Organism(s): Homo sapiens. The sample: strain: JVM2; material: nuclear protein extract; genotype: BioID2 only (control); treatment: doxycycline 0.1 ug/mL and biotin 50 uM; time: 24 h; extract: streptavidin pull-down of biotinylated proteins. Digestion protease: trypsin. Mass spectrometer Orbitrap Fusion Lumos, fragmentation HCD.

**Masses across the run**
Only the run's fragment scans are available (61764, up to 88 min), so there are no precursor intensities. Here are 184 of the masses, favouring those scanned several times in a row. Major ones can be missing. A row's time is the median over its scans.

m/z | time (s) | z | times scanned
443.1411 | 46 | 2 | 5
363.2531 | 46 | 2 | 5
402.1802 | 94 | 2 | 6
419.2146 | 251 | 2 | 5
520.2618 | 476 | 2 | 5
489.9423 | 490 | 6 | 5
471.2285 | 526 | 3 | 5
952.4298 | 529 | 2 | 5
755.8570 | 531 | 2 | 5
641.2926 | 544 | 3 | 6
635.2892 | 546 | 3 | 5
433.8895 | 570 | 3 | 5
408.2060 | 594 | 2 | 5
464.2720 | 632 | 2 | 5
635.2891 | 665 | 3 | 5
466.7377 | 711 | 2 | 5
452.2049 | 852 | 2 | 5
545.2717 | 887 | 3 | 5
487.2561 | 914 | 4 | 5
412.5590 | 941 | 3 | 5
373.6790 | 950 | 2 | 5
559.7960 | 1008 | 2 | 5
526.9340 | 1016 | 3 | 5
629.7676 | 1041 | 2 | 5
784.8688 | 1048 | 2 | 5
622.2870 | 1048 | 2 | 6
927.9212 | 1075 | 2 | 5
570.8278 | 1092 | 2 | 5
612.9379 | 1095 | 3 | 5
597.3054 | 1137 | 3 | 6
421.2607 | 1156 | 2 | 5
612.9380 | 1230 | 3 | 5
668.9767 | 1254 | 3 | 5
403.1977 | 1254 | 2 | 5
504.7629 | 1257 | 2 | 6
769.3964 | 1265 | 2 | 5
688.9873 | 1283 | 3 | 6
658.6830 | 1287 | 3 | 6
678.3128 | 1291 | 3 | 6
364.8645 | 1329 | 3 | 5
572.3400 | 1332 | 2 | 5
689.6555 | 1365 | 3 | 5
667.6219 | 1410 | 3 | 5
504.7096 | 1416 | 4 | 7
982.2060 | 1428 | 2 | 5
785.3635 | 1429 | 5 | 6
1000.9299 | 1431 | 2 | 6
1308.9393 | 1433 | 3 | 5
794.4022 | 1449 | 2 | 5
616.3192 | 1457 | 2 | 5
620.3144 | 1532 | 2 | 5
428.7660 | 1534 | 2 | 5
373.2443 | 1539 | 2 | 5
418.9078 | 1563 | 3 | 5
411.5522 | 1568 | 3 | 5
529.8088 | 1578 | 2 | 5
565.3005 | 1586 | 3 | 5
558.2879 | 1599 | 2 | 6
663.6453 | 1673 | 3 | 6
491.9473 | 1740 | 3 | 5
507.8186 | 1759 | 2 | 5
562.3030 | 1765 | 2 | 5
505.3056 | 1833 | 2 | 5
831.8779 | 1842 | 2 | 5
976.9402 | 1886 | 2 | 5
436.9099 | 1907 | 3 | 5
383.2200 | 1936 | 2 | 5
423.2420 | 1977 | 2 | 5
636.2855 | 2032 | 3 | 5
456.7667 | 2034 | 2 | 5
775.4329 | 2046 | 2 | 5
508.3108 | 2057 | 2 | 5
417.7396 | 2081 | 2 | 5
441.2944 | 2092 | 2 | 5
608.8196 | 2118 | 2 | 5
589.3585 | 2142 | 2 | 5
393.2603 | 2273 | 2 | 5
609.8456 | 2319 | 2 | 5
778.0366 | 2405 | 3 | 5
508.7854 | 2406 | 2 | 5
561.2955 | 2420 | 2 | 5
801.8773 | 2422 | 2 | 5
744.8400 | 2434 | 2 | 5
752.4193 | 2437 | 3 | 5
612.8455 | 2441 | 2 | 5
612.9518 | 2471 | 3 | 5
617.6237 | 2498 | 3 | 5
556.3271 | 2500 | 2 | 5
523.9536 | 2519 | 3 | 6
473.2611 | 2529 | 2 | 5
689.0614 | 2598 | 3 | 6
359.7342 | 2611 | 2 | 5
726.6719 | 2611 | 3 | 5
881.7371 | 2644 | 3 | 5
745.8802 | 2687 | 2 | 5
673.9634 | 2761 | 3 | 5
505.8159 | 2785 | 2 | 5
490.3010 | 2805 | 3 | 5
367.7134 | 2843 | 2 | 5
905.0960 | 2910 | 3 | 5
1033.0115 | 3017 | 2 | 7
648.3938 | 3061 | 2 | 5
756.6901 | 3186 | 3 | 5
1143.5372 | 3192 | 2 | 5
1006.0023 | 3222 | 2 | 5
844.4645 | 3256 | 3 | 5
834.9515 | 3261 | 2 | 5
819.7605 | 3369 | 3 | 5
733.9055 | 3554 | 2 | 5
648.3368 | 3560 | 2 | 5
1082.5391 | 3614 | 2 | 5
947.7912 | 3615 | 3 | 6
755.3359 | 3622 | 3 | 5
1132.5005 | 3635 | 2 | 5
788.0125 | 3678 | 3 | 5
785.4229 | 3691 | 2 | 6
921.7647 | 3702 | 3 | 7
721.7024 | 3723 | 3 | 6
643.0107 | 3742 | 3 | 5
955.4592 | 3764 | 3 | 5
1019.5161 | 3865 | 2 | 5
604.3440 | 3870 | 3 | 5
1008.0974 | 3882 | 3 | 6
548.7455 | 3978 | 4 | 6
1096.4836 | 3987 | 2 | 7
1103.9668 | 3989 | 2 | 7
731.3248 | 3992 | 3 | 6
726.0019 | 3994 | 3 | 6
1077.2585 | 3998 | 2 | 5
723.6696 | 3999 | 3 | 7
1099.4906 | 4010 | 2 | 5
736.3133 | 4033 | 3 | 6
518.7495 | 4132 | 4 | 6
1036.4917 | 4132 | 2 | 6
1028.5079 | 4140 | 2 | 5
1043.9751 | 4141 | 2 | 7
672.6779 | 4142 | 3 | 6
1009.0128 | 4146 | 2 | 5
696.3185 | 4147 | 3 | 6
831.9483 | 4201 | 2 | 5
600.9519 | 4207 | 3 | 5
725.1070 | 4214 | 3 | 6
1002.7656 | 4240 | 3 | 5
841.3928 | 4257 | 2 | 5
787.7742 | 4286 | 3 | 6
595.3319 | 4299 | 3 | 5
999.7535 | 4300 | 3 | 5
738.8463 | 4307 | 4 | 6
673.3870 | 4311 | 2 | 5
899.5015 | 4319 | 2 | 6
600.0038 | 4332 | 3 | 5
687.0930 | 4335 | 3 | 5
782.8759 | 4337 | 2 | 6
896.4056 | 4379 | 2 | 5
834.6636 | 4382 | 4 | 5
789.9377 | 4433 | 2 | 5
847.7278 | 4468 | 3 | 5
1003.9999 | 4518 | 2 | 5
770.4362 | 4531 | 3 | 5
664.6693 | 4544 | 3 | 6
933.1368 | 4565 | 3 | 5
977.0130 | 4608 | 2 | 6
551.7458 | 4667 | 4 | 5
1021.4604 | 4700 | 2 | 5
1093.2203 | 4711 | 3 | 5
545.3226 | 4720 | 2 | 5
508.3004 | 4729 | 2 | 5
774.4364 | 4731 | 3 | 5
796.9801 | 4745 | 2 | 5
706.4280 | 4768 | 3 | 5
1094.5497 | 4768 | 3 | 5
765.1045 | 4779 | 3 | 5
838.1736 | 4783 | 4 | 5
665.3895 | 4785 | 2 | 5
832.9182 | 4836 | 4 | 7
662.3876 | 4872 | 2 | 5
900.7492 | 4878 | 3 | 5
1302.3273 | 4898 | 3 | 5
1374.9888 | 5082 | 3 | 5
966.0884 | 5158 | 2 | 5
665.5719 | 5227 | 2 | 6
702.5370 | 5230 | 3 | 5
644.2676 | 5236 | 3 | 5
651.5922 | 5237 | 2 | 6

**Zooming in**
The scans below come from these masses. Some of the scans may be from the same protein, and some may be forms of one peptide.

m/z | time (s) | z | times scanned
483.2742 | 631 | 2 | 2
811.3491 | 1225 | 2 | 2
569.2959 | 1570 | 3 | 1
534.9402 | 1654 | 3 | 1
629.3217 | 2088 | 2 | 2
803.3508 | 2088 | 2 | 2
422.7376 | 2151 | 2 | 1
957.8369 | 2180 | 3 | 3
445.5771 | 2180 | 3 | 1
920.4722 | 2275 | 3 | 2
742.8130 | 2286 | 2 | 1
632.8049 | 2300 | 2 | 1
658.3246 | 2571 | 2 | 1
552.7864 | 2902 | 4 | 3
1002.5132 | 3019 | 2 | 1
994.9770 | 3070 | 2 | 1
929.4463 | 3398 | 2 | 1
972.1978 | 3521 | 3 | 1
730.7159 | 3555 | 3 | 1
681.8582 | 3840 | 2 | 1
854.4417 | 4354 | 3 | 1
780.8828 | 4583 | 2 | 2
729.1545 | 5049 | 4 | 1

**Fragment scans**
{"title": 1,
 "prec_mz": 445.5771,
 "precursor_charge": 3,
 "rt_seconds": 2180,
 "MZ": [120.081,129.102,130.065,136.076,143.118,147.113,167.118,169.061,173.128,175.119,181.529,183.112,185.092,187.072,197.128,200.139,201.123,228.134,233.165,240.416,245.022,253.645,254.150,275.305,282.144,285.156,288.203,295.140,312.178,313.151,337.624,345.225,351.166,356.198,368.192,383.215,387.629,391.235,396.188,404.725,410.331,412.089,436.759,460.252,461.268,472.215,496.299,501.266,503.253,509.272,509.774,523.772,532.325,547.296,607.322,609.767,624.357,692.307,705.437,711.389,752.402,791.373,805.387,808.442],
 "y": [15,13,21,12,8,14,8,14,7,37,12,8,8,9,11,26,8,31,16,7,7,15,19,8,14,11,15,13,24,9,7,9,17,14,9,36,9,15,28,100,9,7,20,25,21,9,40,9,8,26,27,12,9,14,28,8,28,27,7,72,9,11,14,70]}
Leading candidate: EGLNLPSQLAHR
Est. probability: 99%
Protein: Replication factor C subunit 3 (RFC3, P40938)
Labelled peaks: 175.119: y1+, 312.178: y2+, 383.215: y3+, 496.299: y4+, 624.357: y5+, 711.389: y6+, 356.198: y6++, 808.442: y7+, 404.725: y7++, 461.268: y8++, 187.072: b2+, 509.774: y9-NH3++, 169.061: b2-H2O+, 282.144: b3-H2O+, 396.188: b4-H2O+, 509.272: b5-H2O+, 185.092: internal-PS, 200.139: internal-LN-CO, 228.134: internal-LN, 285.156: internal-GLN, 295.140: internal-PSQ-H2O, 313.151: internal-PSQ

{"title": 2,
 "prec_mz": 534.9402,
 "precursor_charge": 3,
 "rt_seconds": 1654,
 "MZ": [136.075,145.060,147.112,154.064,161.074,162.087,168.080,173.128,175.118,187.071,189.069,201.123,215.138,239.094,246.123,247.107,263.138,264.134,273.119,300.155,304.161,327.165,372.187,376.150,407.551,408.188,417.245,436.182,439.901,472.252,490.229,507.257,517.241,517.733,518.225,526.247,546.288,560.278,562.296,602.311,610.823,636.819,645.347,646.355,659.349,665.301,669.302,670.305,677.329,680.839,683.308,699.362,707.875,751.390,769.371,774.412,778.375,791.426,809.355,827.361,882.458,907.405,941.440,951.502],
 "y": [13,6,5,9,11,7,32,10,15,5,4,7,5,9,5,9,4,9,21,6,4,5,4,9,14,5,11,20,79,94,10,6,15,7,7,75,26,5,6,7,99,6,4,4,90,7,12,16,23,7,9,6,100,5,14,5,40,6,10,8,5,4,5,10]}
Leading candidate: LESAHNPQQIYFR
Est. probability: 30%
Protein: Cytosolic carboxypeptidase 1 (AGTPBP1, Q9UPW5), if the peptide is right
Labelled peaks: 175.118: y1+, 951.502: y7+, 680.839: y11++, 215.138: a2+, 136.075: immonium Y
Further peaks fit a co-eluting peptide: QYTMELER, charge 2, m/z 535.25; its peaks: 304.161: y2+, 417.245: y3+, 546.288: y4+, 677.329: y5+, 778.375: y6+, 941.440: y7+

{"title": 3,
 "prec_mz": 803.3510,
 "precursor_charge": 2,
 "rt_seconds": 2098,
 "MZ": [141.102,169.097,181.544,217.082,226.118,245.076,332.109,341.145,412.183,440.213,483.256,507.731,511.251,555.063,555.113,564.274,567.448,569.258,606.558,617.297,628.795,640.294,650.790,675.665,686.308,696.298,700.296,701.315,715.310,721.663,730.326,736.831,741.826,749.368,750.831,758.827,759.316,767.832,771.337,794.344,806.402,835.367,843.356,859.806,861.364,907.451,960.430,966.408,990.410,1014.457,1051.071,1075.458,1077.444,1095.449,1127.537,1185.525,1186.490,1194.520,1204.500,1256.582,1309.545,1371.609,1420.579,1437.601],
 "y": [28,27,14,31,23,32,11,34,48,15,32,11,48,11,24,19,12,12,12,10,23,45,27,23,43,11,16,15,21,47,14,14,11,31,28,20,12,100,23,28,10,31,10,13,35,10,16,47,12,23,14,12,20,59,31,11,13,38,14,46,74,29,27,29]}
Leading candidate: APQDVEMKDLEDES
Est. probability: 99%
Protein: Uncharacterized protein C11orf98 (C11orf98, E9PRG8)
Labelled peaks: 835.367: y7+, 966.408: y8+, 1095.449: y9+, 1194.520: y10+, 1309.545: y11+, 1437.601: y12+, 767.832: y13++, 169.097: b2+, 412.183: b4+, 511.251: b5+, 640.294: b6+, 771.337: b7+, 1014.457: b9+, 507.731: b9++, 1127.537: b10+, 564.274: b10++, 1256.582: b11+, 628.795: b11++, 1371.609: b12+, 686.308: b12++, 750.831: b13++, 217.082: y2-H2O+, 332.109: y3-H2O+, 1077.444: y9-H2O+, 1420.579: y12-NH3+, 758.827: y13-H2O++, 759.316: y13-NH3++, 741.826: b13-H2O++, 141.102: a2+, 483.256: a5+, 794.344: parent-H2O++, 226.118: internal-PQ, 245.076: internal-ED, 341.145: internal-PQD, 440.213: internal-PQDV, 569.258: internal-PQDVE, 700.296: internal-PQDVEM

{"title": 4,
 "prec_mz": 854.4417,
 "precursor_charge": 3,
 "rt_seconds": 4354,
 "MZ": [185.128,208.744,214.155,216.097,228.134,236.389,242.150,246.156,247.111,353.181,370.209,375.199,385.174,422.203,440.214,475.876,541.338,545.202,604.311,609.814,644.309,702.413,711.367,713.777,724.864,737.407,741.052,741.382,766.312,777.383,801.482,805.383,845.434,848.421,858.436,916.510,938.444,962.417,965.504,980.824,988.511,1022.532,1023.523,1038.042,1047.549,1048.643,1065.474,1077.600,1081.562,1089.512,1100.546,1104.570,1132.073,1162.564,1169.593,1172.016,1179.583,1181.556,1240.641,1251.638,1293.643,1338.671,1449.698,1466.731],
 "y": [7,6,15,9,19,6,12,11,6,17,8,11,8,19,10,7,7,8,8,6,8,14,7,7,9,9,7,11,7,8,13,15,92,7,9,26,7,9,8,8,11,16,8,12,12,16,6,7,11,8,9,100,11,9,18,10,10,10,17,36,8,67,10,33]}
Leading candidate: IANTSVIFVN[+0.9840]NFAFGPEVDHQLK
Est. probability: 50%
Could also be: IANTSVIFVNN[+0.9840]FAFGPEVDHQLK (confidence 40%)
Protein: Histone-lysine N-methyltransferase, H3 lysine-79 specific (DOT1L, Q8TEK3)
Labelled peaks for the leading candidate: 370.209: y6++, 965.504: y8+, 1022.532: y9+, 1169.593: y10+, 1240.641: y11+, 858.436: y15++, 988.511: y17++, 1038.042: y18++, 1081.562: y19++, 1132.073: y20++, 185.128: b2+, 848.421: parent-H2O+++

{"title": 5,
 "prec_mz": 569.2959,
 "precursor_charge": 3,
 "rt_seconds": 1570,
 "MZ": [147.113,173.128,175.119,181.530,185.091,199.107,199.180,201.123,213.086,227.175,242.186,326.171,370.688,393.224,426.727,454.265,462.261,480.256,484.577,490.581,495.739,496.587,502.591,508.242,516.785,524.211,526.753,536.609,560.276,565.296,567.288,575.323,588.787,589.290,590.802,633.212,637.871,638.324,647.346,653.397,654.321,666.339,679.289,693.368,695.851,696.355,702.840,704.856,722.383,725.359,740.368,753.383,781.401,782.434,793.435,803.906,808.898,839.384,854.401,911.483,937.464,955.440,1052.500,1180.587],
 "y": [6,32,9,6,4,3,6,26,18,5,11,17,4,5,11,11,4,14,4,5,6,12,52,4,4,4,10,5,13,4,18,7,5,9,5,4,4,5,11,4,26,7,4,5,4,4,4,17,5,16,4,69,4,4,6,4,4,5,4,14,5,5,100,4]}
Leading candidate: VTPDLKPTEASSSAFR
Est. probability: 99%
Protein: Nuclear factor related to kappa-B-binding protein (NFRKB, Q6P4R8)
Labelled peaks: 175.119: y1+, 393.224: y3+, 480.256: y4+, 567.288: y5+, 654.321: y6+, 725.359: y7+, 854.401: y8+, 955.440: y9+, 1052.500: y10+, 526.753: y10++, 1180.587: y11+, 590.802: y11++, 647.346: y12++, 704.856: y13++, 753.383: y14++, 502.591: y14+++, 803.906: y15++, 201.123: b2+, 695.851: y13-H2O++, 173.128: a2+, 185.091: internal-PD-CO, 199.107: internal-TP, 213.086: internal-PD, 242.186: internal-LK, 326.171: internal-PDL, 454.265: internal-PDLK, 696.355: y13-H2O++ M+1

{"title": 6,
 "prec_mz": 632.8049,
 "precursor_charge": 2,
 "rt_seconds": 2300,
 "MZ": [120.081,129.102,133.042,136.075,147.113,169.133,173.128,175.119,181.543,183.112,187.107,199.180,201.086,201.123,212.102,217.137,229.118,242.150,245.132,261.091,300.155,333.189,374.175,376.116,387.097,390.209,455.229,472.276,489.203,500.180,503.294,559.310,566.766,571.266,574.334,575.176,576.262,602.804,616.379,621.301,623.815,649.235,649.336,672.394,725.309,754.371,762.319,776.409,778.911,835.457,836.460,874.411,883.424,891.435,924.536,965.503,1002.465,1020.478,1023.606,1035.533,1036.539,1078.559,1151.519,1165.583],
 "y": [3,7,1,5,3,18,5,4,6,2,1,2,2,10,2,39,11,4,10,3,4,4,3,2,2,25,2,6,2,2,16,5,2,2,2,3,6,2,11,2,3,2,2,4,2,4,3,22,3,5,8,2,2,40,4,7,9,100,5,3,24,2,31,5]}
Leading candidate: IMEDC[+57.0215]LLGGTR
Est. probability: 99%
Protein: Nuclear factor related to kappa-B-binding protein (NFRKB, Q6P4R8)
Labelled peaks: 175.119: y1+, 333.189: y3+, 390.209: y4+, 503.294: y5+, 616.379: y6+, 776.409: y7+, 891.435: y8+, 1020.478: y9+, 1151.519: y10+, 576.262: y10++, 245.132: b2+, 374.175: b3+, 489.203: b4+, 649.235: b5+, 762.319: b6+, 874.411: y8-NH3+, 1002.465: y9-H2O+, 217.137: a2+, 261.091: internal-ME, 376.116: internal-MED, 133.042: immonium C(cam)

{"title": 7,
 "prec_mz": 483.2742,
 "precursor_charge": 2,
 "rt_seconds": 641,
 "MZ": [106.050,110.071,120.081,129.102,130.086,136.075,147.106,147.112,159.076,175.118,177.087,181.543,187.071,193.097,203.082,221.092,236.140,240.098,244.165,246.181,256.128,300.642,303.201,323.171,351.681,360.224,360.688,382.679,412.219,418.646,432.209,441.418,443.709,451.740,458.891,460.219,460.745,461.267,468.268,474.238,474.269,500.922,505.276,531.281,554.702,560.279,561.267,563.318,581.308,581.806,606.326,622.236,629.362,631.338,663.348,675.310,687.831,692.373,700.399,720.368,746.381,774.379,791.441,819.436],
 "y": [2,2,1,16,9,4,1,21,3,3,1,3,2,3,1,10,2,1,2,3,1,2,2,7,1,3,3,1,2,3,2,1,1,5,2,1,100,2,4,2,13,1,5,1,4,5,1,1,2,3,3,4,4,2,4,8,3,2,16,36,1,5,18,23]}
Leading candidate: VQKYSGGVK
Est. probability: 90%
Protein: Isoform 3 of Putative disintegrin and metalloproteinase domain-containing protein 5 (ADAM5, Q6NVV9-3)
Labelled peaks: 147.112: y1+, 246.181: y2+, 303.201: y3+, 360.224: y4+, 606.326: b5+, 663.348: b6+, 720.368: b7+, 360.688: b7++, 819.436: b8+, 129.102: y1-H2O+, 130.086: y1-NH3+, 323.171: b6-H2O++, 351.681: b7-H2O++, 692.373: a7+, 791.441: a8+, 474.269: parent-H2O++, 136.075: immonium Y

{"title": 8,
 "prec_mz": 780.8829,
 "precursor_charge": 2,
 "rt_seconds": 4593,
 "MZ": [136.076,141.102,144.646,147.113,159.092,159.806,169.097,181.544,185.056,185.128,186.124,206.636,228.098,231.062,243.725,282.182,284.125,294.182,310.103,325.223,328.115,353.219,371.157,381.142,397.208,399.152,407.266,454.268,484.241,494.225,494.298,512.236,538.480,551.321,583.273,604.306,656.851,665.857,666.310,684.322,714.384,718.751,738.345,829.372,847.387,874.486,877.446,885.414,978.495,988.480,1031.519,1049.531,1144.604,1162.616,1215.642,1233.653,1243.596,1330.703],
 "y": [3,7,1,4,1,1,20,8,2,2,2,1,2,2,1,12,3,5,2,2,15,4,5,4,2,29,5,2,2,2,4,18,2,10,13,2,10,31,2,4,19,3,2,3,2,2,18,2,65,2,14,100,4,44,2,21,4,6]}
Leading candidate: DDPALATYYGSLFK
Est. probability: 99%
Protein: Ribosomal oxygenase 2 (RIOX2, Q8IUF8)
Labelled peaks: 147.113: y1+, 294.182: y2+, 407.266: y3+, 494.298: y4+, 551.321: y5+, 714.384: y6+, 877.446: y7+, 978.495: y8+, 1049.531: y9+, 1162.616: y10+, 1233.653: y11+, 1330.703: y12+, 665.857: y12++, 231.062: b2+, 328.115: b3+, 399.152: b4+, 512.236: b5+, 583.273: b6+, 684.322: b7+, 847.387: b8+, 1031.519: y9-H2O+, 1144.604: y10-H2O+, 1215.642: y11-H2O+, 656.851: y12-H2O++, 310.103: b3-H2O+, 381.142: b4-H2O+, 494.225: b5-H2O+, 666.310: b7-H2O+, 829.372: b8-H2O+, 371.157: a4+, 484.241: a5+, 141.102: internal-PA-CO, 169.097: internal-PA, 185.128: internal-AL, 282.182: internal-PAL, 284.125: internal-DPA, 353.219: internal-PALA, 397.208: internal-DPAL, 454.268: internal-PALAT, 136.076: immonium Y

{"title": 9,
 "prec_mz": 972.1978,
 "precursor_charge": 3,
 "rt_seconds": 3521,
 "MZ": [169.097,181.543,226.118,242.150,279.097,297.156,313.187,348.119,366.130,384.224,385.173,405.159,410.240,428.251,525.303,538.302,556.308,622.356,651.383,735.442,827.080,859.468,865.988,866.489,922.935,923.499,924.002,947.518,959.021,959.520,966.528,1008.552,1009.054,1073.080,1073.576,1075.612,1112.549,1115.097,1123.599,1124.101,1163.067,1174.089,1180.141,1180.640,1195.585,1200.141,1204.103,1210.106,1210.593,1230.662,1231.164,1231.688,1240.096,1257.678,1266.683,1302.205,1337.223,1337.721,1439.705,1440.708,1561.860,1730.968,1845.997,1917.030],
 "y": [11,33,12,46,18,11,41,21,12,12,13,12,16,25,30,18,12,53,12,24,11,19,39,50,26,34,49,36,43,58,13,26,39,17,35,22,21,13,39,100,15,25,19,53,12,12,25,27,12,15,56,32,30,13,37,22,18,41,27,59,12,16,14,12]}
Leading candidate: LQAAATLTEVAN[+0.9840]GIESLGVKPDLPPPPSK
Est. probability: 98%
Protein: Host cell factor 1 (HCFC1, P51610)
Labelled peaks: 428.251: y4+, 525.303: y5+, 622.356: y6+, 735.442: y7+, 947.518: y9+, 1075.612: y10+, 1730.968: y17+, 865.988: y17++, 1845.997: y18+, 923.499: y18++, 1917.030: y19+, 959.021: y19++, 1008.552: y20++, 1073.080: y21++, 1123.599: y22++, 1180.141: y23++, 1230.662: y24++, 1337.223: y27++, 242.150: b2+, 313.187: b3+, 384.224: b4+, 556.308: b6+, 410.240: y4-H2O+, 1257.678: y25-NH3++, 651.383: b7-H2O+, 966.528: parent-NH3+++, 866.489: y17++ M+1, 924.002: y18++ M+1, 959.520: y19++ M+1, 1009.054: y20++ M+1, 1073.576: y21++ M+1, 1124.101: y22++ M+1, 1337.721: y27++ M+1

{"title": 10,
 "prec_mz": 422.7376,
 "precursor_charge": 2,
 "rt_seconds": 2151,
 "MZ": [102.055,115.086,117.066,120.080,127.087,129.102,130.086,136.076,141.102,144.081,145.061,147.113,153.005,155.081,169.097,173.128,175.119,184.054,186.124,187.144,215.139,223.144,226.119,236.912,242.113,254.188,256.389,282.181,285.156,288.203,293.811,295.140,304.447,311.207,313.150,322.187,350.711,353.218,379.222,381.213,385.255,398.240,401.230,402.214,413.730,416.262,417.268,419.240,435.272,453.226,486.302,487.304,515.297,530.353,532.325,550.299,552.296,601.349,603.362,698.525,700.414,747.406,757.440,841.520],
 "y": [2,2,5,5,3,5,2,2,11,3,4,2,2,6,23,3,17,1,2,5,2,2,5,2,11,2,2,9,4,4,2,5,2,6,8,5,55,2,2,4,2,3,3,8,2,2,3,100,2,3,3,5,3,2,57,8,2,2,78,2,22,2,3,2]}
Leading candidate: SGPALPFR
Est. probability: 99%
Protein: Nuclear factor related to kappa-B-binding protein (NFRKB, Q6P4R8)
Labelled peaks: 175.119: y1+, 322.187: y2+, 419.240: y3+, 532.325: y4+, 603.362: y5+, 700.414: y6+, 350.711: y6++, 757.440: y7+, 379.222: y7++, 145.061: b2+, 242.113: b3+, 313.150: b4+, 401.230: y3-H2O+, 402.214: y3-NH3+, 515.297: y4-NH3+, 295.140: b4-H2O+, 117.066: a2+, 285.156: a4+, 413.730: parent-H2O++, 127.087: internal-GP-CO, 141.102: internal-PA-CO, 155.081: internal-GP, 169.097: internal-PA, 226.119: internal-GPA, 282.181: internal-PAL, 120.080: immonium F

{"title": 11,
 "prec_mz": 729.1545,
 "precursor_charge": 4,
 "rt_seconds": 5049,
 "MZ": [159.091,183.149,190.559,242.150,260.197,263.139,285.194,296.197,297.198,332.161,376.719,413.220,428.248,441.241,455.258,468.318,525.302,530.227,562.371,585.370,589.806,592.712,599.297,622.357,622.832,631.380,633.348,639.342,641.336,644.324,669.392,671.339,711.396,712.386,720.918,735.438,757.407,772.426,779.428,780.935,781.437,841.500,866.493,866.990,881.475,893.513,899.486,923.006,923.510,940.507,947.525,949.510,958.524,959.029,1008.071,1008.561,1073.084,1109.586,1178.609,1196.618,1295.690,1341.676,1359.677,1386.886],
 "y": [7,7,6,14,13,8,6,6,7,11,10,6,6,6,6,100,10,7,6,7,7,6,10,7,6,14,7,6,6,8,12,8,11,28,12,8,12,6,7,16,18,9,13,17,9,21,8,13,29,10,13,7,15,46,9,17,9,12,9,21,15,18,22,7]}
Compared with scan 9, the neutral mass is about 0.98 Da lighter. The peaks in common include scan 9's b2+, y4+, y5+, y6+, y7+ and y9+. Moved by the same mass, divided by the ion's charge: that scan's y18++ to 923.006, y19++ to 958.524, y20++ to 1008.071.
Leading candidate: LQAAATLTEVANGIESLGVKPDLPPPPSK
Est. probability: 90%
Protein: Host cell factor 1 (HCFC1, P51610)
Labelled peaks: 428.248: y4+, 525.302: y5+, 622.357: y6+, 735.438: y7+, 947.525: y9+, 780.935: y15++, 923.006: y18++, 958.524: y19++, 639.342: y19+++, 1008.071: y20++, 242.150: b2+, 455.258: b5+, 669.392: b7+, 899.486: b9+, 772.426: y15-NH3++, 949.510: y19-H2O++, 881.475: b9-H2O+, 285.194: a3+, 781.437: y15++ M+1, 923.510: y18++ M+1

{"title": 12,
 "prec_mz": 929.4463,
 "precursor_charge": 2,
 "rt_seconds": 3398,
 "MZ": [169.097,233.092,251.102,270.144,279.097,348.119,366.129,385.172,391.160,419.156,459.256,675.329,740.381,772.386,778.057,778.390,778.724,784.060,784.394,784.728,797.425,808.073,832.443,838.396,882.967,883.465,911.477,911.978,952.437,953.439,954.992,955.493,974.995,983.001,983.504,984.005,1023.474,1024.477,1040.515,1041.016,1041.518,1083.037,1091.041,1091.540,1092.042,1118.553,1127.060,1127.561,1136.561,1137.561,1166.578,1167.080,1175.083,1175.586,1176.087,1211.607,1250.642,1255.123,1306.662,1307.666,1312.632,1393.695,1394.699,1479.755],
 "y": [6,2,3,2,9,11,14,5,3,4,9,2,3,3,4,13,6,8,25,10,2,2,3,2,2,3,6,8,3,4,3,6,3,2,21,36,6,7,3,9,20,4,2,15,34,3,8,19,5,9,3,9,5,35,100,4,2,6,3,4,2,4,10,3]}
Leading candidate: YSDVSGLLANYTDPQSK
Est. probability: 90%
Protein: INO80 complex subunit C (INO80C, Q6PI98)
Labelled peaks: 459.256: y4+, 675.329: y6+, 838.396: y7+, 952.437: y8+, 1023.474: y9+, 1136.561: y10+, 1306.662: y12+, 1393.695: y13+, 251.102: b2+, 366.129: b3+, 1118.553: y10-H2O+, 233.092: b2-H2O+, 348.119: b3-H2O+, 1024.477: y9+ M+1, 1307.666: y12+ M+1

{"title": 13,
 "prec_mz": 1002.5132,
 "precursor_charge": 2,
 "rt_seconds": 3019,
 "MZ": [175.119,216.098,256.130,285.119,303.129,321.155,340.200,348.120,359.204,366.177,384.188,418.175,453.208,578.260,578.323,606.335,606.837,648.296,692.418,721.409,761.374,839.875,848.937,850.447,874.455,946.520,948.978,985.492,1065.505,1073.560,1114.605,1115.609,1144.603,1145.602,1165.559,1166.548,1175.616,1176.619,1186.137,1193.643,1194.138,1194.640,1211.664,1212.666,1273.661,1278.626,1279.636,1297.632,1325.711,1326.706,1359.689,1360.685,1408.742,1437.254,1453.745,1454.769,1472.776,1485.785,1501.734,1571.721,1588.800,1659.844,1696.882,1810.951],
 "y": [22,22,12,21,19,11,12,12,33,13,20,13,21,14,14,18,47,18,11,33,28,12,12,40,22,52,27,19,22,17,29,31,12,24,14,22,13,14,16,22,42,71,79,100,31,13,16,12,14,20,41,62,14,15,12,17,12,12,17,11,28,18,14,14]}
Leading candidate: no reliable match
Several fragments fit a peptide of similar m/z: AM[+15.9949]QADISQAAQILSSDPSR, charge 2, m/z 1002.98; its peaks: 175.119: y1+, 359.204: y3+, 418.175: b4+, 648.296: y6+, 761.374: y7+, 1073.560: y10+, 1144.603: y11+, 1359.689: y13+, 1472.776: y14+

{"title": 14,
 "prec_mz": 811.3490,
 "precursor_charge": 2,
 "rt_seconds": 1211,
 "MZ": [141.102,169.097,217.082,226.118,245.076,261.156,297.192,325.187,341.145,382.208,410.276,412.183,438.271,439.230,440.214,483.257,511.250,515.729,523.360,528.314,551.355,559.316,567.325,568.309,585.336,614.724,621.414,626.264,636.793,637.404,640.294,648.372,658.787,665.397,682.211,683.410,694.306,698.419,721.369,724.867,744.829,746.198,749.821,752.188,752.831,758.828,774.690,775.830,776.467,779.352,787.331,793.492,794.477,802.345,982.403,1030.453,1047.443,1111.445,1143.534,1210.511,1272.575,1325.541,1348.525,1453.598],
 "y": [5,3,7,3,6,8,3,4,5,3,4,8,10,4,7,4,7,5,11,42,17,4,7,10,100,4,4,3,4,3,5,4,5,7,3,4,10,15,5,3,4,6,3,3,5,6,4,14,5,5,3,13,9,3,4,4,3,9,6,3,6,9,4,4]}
Against scan 3, this peptide measures about 16.00 Da heavier. Recurring here: that scan's b2+, b4+, b5+ and b6+. Shifted by that mass, divided by the ion's charge: scan 3's b7+ to 787.331, b9+ to 1030.453, b9++ to 515.729, b10+ to 1143.534, b11+ to 1272.575.
Leading candidate: APQDVEM[+15.9949]KDLEDES
Est. probability: 99%
Protein: Uncharacterized protein C11orf98 (C11orf98, E9PRG8)
Labelled peaks: 982.403: y8+, 1111.445: y9+, 1210.511: y10+, 1325.541: y11+, 1453.598: y12+, 775.830: y13++, 169.097: b2+, 412.183: b4+, 511.250: b5+, 640.294: b6+, 787.331: b7+, 1030.453: b9+, 515.729: b9++, 1143.534: b10+, 1272.575: b11+, 636.793: b11++, 694.306: b12++, 758.828: b13++, 217.082: y2-H2O+, 1047.443: y9-CH4SO+, 749.821: b13-H2O++, 141.102: a2+, 483.257: a5+, 779.352: parent-CH4SO++, 802.345: parent-H2O++, 341.145: internal-PQD, 440.214: internal-PQDV

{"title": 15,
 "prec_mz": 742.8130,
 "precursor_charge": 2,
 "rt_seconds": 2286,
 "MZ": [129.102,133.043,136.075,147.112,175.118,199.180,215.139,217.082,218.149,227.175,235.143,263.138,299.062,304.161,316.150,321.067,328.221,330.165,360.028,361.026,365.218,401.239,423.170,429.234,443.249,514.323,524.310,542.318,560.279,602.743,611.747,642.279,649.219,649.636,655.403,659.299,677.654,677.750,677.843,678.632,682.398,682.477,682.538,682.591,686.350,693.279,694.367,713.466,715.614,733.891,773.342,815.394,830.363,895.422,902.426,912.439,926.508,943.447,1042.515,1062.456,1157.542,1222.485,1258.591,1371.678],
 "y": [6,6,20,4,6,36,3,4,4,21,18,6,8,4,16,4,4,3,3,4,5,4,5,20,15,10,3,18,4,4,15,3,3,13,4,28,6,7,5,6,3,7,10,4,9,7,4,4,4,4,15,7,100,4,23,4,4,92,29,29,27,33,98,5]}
Leading candidate: VYC[+57.0215]C[+57.0215]SESSFFAK
Est. probability: 99%
Protein: Nuclear body protein SP140-like protein (SP140L, Q9H930) (or a close relative)
Labelled peaks: 147.112: y1+, 218.149: y2+, 365.218: y3+, 686.350: y6+, 815.394: y7+, 902.426: y8+, 1062.456: y9+, 1222.485: y10+, 611.747: y10++, 693.279: y11++, 263.138: b2+, 423.170: b3+, 129.102: y1-H2O+, 602.743: y10-H2O++, 235.143: a2+, 133.043: immonium C(cam), 136.075: immonium Y
Further peaks fit a co-eluting peptide: IITDVIGNPEEER, charge 2, m/z 742.88; its peaks: 175.118: y1+, 227.175: b2+, 304.161: y2+, 328.221: b3+, 443.249: b4+, 542.318: b5+, 655.403: b6+, 659.299: y5+, 773.342: y6+, 830.363: y7+, 943.447: y8+, 1042.515: y9+, 1157.542: y10+, 1258.591: y11+, 1371.678: y12+

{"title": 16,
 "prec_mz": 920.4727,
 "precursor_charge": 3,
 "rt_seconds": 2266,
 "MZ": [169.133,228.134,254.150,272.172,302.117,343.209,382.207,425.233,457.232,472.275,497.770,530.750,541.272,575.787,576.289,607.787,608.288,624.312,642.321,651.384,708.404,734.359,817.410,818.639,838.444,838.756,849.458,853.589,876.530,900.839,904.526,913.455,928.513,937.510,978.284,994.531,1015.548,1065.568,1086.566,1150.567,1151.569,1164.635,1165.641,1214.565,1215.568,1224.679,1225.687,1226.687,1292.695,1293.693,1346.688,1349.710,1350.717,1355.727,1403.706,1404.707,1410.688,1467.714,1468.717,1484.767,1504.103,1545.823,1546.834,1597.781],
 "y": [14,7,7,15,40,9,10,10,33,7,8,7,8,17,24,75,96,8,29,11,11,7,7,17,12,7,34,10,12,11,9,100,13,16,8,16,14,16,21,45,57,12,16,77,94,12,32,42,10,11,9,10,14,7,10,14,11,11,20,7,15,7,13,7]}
Leading candidate: AVQGGGATPVVGAVQGPVPGM[+15.9949]PPM[+15.9949]TQAPR
Est. probability: 99%
Protein: U1 small nuclear ribonucleoprotein A (SNRPA, P09012)
Labelled peaks: 272.172: y2+, 343.209: y3+, 913.455: y8+, 457.232: y8++, 530.750: y9++, 1214.565: y11+, 607.787: y11++, 1410.688: y13+, 1467.714: y14+, 734.359: y14++, 541.272: b7+, 642.321: b8+, 838.444: b10+, 937.510: b11+, 994.531: b12+, 1065.568: b13+, 1164.635: b14+, 1292.695: b15+, 1349.710: b16+, 849.458: y8-CH4SO+, 425.233: y8-CH4SO++, 1150.567: y11-CH4SO+, 575.787: y11-CH4SO++, 1346.688: y13-CH4SO+, 1403.706: y14-CH4SO+, 624.312: b8-H2O+, 228.134: internal-VGA, 254.150: internal-GPV, 302.117: internal-PGM[+15.9949], 382.207: internal-VQGP, 608.288: y11++ M+1, 1151.569: y11-CH4SO+ M+1, 1165.641: b14+ M+1, 1215.568: y11+ M+1, 1293.693: b15+ M+1, 1350.717: b16+ M+1, 1404.707: y14-CH4SO+ M+1

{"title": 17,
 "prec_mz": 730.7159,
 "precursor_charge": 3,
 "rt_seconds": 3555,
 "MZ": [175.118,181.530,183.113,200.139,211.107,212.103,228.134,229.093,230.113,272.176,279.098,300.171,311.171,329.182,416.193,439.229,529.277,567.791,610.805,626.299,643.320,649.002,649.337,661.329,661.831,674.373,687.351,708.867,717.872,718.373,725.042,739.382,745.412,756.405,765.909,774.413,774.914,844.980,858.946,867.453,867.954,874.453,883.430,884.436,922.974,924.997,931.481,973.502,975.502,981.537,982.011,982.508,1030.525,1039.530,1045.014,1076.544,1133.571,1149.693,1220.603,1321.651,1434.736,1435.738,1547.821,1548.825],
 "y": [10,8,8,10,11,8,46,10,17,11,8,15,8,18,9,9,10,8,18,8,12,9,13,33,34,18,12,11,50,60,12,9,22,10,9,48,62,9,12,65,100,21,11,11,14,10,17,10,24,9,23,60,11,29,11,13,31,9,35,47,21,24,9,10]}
Leading candidate: unassigned

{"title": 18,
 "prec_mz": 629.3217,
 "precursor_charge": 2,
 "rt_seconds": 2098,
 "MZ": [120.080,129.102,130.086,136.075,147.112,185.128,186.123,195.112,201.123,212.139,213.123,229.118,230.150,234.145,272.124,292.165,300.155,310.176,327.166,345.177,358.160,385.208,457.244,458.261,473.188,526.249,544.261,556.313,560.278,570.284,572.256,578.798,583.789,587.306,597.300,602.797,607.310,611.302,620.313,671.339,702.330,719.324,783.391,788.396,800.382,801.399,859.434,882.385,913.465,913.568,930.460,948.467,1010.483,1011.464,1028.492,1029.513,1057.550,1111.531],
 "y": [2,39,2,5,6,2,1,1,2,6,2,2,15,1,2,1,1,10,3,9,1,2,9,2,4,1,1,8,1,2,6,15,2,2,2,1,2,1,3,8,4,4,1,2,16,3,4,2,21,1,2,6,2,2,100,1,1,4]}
Leading candidate: TKDIEDVFYK
Est. probability: 99%
Protein: Serine/arginine-rich splicing factor 1 (SRSF1, Q07955)
Labelled peaks: 147.112: y1+, 310.176: y2+, 457.244: y3+, 556.313: y4+, 671.339: y5+, 800.382: y6+, 913.465: y7+, 1028.492: y8+, 578.798: y9++, 230.150: b2+, 345.177: b3+, 458.261: b4+, 587.306: b5+, 702.330: b6+, 801.399: b7+, 948.467: b8+, 1111.531: b9+, 129.102: y1-H2O+, 130.086: y1-NH3+, 292.165: y2-H2O+, 1010.483: y8-H2O+, 1011.464: y8-NH3+, 212.139: b2-H2O+, 213.123: b2-NH3+, 327.166: b3-H2O+, 783.391: b7-H2O+, 930.460: b8-H2O+, 620.313: parent-H2O++, 201.123: internal-DI-CO, 229.118: internal-DI, 358.160: internal-DIE, 473.188: internal-DIED, 120.080: immonium F, 136.075: immonium Y

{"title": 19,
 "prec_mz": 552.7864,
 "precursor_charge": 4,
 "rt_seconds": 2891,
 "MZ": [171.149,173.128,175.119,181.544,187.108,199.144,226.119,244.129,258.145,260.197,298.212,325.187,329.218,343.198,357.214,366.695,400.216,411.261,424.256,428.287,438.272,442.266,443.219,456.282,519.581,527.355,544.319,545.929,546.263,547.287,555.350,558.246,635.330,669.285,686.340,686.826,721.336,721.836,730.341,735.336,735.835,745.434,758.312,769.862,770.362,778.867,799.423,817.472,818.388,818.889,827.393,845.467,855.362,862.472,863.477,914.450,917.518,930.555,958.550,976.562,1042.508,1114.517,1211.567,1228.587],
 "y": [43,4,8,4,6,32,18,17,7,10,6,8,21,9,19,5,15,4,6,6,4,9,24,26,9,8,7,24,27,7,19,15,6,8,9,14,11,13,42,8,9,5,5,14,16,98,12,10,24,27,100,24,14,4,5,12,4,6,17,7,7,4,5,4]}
Leading candidate: VVVSGLPPSGSWQDLKDHMR
Est. probability: 99%
Protein: Serine/arginine-rich splicing factor 1 (SRSF1, Q07955)
Labelled peaks: 175.119: y1+, 443.219: y3+, 558.246: y4+, 686.340: y5+, 799.423: y6+, 400.216: y6++, 914.450: y7+, 1042.508: y8+, 1228.587: y9+, 686.826: y11++, 730.341: y12++, 778.867: y13++, 519.581: y13+++, 827.393: y14++, 199.144: b2+, 298.212: b3+, 442.266: b5+, 555.350: b6+, 1211.567: y9-NH3+, 721.336: y12-H2O++, 769.862: y13-H2O++, 818.388: y14-H2O++, 424.256: b5-H2O+, 171.149: a2+, 527.355: a6+, 187.108: internal-VS, 244.129: internal-KD, 258.145: internal-SGL, 343.198: internal-VVSG, 357.214: internal-DLK, 721.836: y12-H2O++ M+1, 770.362: y13-H2O++ M+1, 818.889: y14-H2O++ M+1

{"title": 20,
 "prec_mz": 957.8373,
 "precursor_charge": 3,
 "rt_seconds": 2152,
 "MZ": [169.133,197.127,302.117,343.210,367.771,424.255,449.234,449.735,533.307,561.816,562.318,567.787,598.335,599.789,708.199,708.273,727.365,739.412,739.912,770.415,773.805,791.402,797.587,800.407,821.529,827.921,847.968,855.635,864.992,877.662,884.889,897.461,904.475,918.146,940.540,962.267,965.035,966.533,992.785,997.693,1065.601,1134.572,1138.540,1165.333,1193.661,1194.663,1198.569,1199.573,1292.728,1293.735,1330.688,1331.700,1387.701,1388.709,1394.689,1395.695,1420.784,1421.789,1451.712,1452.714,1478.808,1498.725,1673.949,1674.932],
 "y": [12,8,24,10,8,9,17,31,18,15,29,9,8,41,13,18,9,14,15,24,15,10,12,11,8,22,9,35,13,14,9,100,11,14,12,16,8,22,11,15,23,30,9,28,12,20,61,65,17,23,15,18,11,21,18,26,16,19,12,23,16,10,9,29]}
Leading candidate: KAVQGGGATPVVGAVQGPVPGM[+15.9949]PPMTQAPR
Est. probability: 90%
Protein: U1 small nuclear ribonucleoprotein A (SNRPA, P09012)
Labelled peaks: 343.210: y3+, 800.407: y7+, 897.461: y8+, 449.234: y8++, 1198.569: y11+, 599.789: y11++, 1394.689: y13+, 1451.712: y14+, 598.335: b7+, 770.415: b9+, 966.533: b11+, 1065.601: b12+, 533.307: b12++, 561.816: b13++, 1193.661: b14+, 1292.728: b15+, 1420.784: b16+, 739.412: b17++, 1134.572: y11-CH4SO+, 567.787: y11-CH4SO++, 1330.688: y13-CH4SO+, 302.117: internal-PGM[+15.9949], 424.255: internal-PVVGA, 739.912: b17++ M+1, 1199.573: y11+ M+1, 1293.735: b15+ M+1, 1331.700: y13-CH4SO+ M+1, 1395.695: y13+ M+1, 1421.789: b16+ M+1

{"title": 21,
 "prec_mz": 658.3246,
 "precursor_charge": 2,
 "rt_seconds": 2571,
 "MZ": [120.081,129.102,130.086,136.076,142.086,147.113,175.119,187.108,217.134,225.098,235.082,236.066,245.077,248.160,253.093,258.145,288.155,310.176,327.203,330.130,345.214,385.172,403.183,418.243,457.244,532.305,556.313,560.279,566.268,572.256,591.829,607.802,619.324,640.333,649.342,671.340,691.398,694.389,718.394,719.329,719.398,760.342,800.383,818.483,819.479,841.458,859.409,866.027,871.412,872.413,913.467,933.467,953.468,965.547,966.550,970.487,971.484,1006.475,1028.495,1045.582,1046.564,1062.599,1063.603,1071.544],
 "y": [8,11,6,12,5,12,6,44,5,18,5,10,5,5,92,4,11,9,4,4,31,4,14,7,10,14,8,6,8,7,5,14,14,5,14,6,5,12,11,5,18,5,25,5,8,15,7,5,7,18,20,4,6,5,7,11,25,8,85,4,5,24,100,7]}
Compared with scan 18, the neutral mass is about 58.01 Da heavier. Shared peaks include scan 18's y1+, y2+, y3+, y4+, y5+, y6+, y7+ and y8+. Moved by the same mass: scan 18's b2+ to 288.155, b3+ to 403.183, b6+ to 760.342, b7+ to 859.409, b8+ to 1006.475.
Leading candidate: TK[+58.0055]DIEDVFYK
Est. probability: 75%
Protein: Serine/arginine-rich splicing factor 1 (SRSF1, Q07955), if the peptide is right
Labelled peaks: 147.113: y1+, 310.176: y2+, 457.244: y3+, 556.313: y4+, 671.340: y5+, 800.383: y6+, 913.467: y7+, 1028.495: y8+, 607.802: y9++, 288.155: b2+, 403.183: b3+, 760.342: b6+, 859.409: b7+, 1006.475: b8+, 129.102: y1-H2O+, 130.086: y1-NH3+, 385.172: b3-H2O+, 120.081: immonium F, 136.076: immonium Y

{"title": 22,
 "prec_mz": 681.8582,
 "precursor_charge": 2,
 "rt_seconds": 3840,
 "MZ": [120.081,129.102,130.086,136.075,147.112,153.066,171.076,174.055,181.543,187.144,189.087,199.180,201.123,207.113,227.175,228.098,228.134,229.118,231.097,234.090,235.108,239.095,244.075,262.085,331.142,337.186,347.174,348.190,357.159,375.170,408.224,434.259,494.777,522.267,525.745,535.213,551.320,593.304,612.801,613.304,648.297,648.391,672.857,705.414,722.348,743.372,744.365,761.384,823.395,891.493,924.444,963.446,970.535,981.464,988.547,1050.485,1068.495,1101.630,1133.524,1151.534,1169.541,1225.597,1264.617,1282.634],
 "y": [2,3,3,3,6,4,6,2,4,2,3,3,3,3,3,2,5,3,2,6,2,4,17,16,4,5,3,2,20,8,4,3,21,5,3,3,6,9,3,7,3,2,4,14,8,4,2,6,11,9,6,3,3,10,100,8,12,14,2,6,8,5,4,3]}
Leading candidate: C[+57.0215]TLPWGTLSSLK
Est. probability: 99%
Protein: Lysine-specific demethylase RSBN1L (RSBN1L, Q6PCB5)
Labelled peaks: 147.112: y1+, 434.259: y4+, 648.391: y6+, 705.414: y7+, 891.493: y8+, 988.547: y9+, 494.777: y9++, 1101.630: y10+, 551.320: y10++, 262.085: b2+, 375.170: b3+, 129.102: y1-H2O+, 130.086: y1-NH3+, 970.535: y9-H2O+, 244.075: b2-H2O+, 357.159: b3-H2O+, 234.090: a2+, 347.174: a3+, 672.857: parent-H2O++, 201.123: internal-LS

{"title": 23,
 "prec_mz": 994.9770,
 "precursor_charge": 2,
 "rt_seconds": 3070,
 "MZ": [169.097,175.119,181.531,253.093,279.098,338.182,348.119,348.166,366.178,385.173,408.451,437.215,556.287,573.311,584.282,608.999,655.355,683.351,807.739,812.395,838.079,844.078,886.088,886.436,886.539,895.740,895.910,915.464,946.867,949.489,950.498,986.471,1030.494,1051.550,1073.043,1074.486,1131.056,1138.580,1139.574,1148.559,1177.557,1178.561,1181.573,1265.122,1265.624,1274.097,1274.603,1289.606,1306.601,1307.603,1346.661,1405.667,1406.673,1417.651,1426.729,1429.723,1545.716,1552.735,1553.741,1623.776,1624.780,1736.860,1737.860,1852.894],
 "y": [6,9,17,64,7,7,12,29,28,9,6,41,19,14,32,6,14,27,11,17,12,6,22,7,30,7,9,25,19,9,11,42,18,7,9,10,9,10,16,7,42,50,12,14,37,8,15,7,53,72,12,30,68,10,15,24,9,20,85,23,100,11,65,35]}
Leading candidate: HDIAFVEFDNEVQAGAAR
Est. probability: 99%
Protein: U1 small nuclear ribonucleoprotein A (SNRPA, P09012)
Labelled peaks: 175.119: y1+, 573.311: y6+, 915.464: y9+, 1030.494: y10+, 1177.557: y11+, 1306.601: y12+, 1405.667: y13+, 1552.735: y14+, 1623.776: y15+, 1736.860: y16+, 253.093: b2+, 366.178: b3+, 437.215: b4+, 584.282: b5+, 683.351: b6+, 812.395: b7+, 1074.486: b9+, 556.287: y6-NH3+, 655.355: y7-NH3+, 348.166: b3-H2O+, 338.182: a3+, 986.471: parent-NH3++, 1178.561: y11+ M+1, 1307.603: y12+ M+1

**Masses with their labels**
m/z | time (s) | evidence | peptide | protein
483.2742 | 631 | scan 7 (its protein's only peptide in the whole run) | VQKYSGGVK | ADAM5 (rests on one peptide)
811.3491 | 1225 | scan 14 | APQDVEM[+15.9949]KDLEDES | C11orf98
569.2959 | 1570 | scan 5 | VTPDLKPTEASSSAFR | NFRKB
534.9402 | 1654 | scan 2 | LESAHNPQQIYFR (only a guess) | AGTPBP1, if the peptide is right
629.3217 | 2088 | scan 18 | TKDIEDVFYK | SRSF1
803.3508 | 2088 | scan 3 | APQDVEMKDLEDES | C11orf98
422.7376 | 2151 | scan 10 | SGPALPFR | NFRKB
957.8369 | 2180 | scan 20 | KAVQGGGATPVVGAVQGPVPGM[+15.9949]PPMTQAPR | SNRPA
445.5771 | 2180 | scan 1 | EGLNLPSQLAHR | RFC3
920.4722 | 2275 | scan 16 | AVQGGGATPVVGAVQGPVPGM[+15.9949]PPM[+15.9949]TQAPR | SNRPA
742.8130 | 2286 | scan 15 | VYC[+57.0215]C[+57.0215]SESSFFAK | SP140L (or a close relative)
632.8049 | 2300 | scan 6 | IMEDC[+57.0215]LLGGTR | NFRKB
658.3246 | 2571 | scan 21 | TK[+58.0055]DIEDVFYK (uncertain) | SRSF1, if the peptide is right
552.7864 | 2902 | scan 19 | VVVSGLPPSGSWQDLKDHMR | SRSF1
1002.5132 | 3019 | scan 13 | unlabelled | -
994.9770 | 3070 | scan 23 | HDIAFVEFDNEVQAGAAR | SNRPA
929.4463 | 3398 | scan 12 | YSDVSGLLANYTDPQSK | INO80C
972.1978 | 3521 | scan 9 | LQAAATLTEVAN[+0.9840]GIESLGVKPDLPPPPSK | HCFC1
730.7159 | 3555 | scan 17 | unlabelled | -
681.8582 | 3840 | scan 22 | C[+57.0215]TLPWGTLSSLK | RSBN1L
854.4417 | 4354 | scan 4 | IANTSVIFVN[+0.9840]NFAFGPEVDHQLK (site uncertain) | DOT1L
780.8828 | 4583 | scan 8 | DDPALATYYGSLFK | RIOX2
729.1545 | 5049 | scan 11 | LQAAATLTEVANGIESLGVKPDLPPPPSK | HCFC1

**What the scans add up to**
- Scans 5, 6 and 10: 3 peptides of Nuclear factor related to kappa-B-binding protein (NFRKB, Q6P4R8). These scans cover residues 25-35, 164-171 and 1044-1059 of its 1299 residues.
- Scans 16, 20 and 23: 3 peptides of U1 small nuclear ribonucleoprotein A (SNRPA, P09012). These scans cover residues 123-152 and 244-261 of its 282 residues.
- Scans 18 and 19: 2 peptides of Serine/arginine-rich splicing factor 1 (SRSF1, Q07955). These scans cover residues 29-38 and 123-142 of its 248 residues. Scan 21 may belong here too.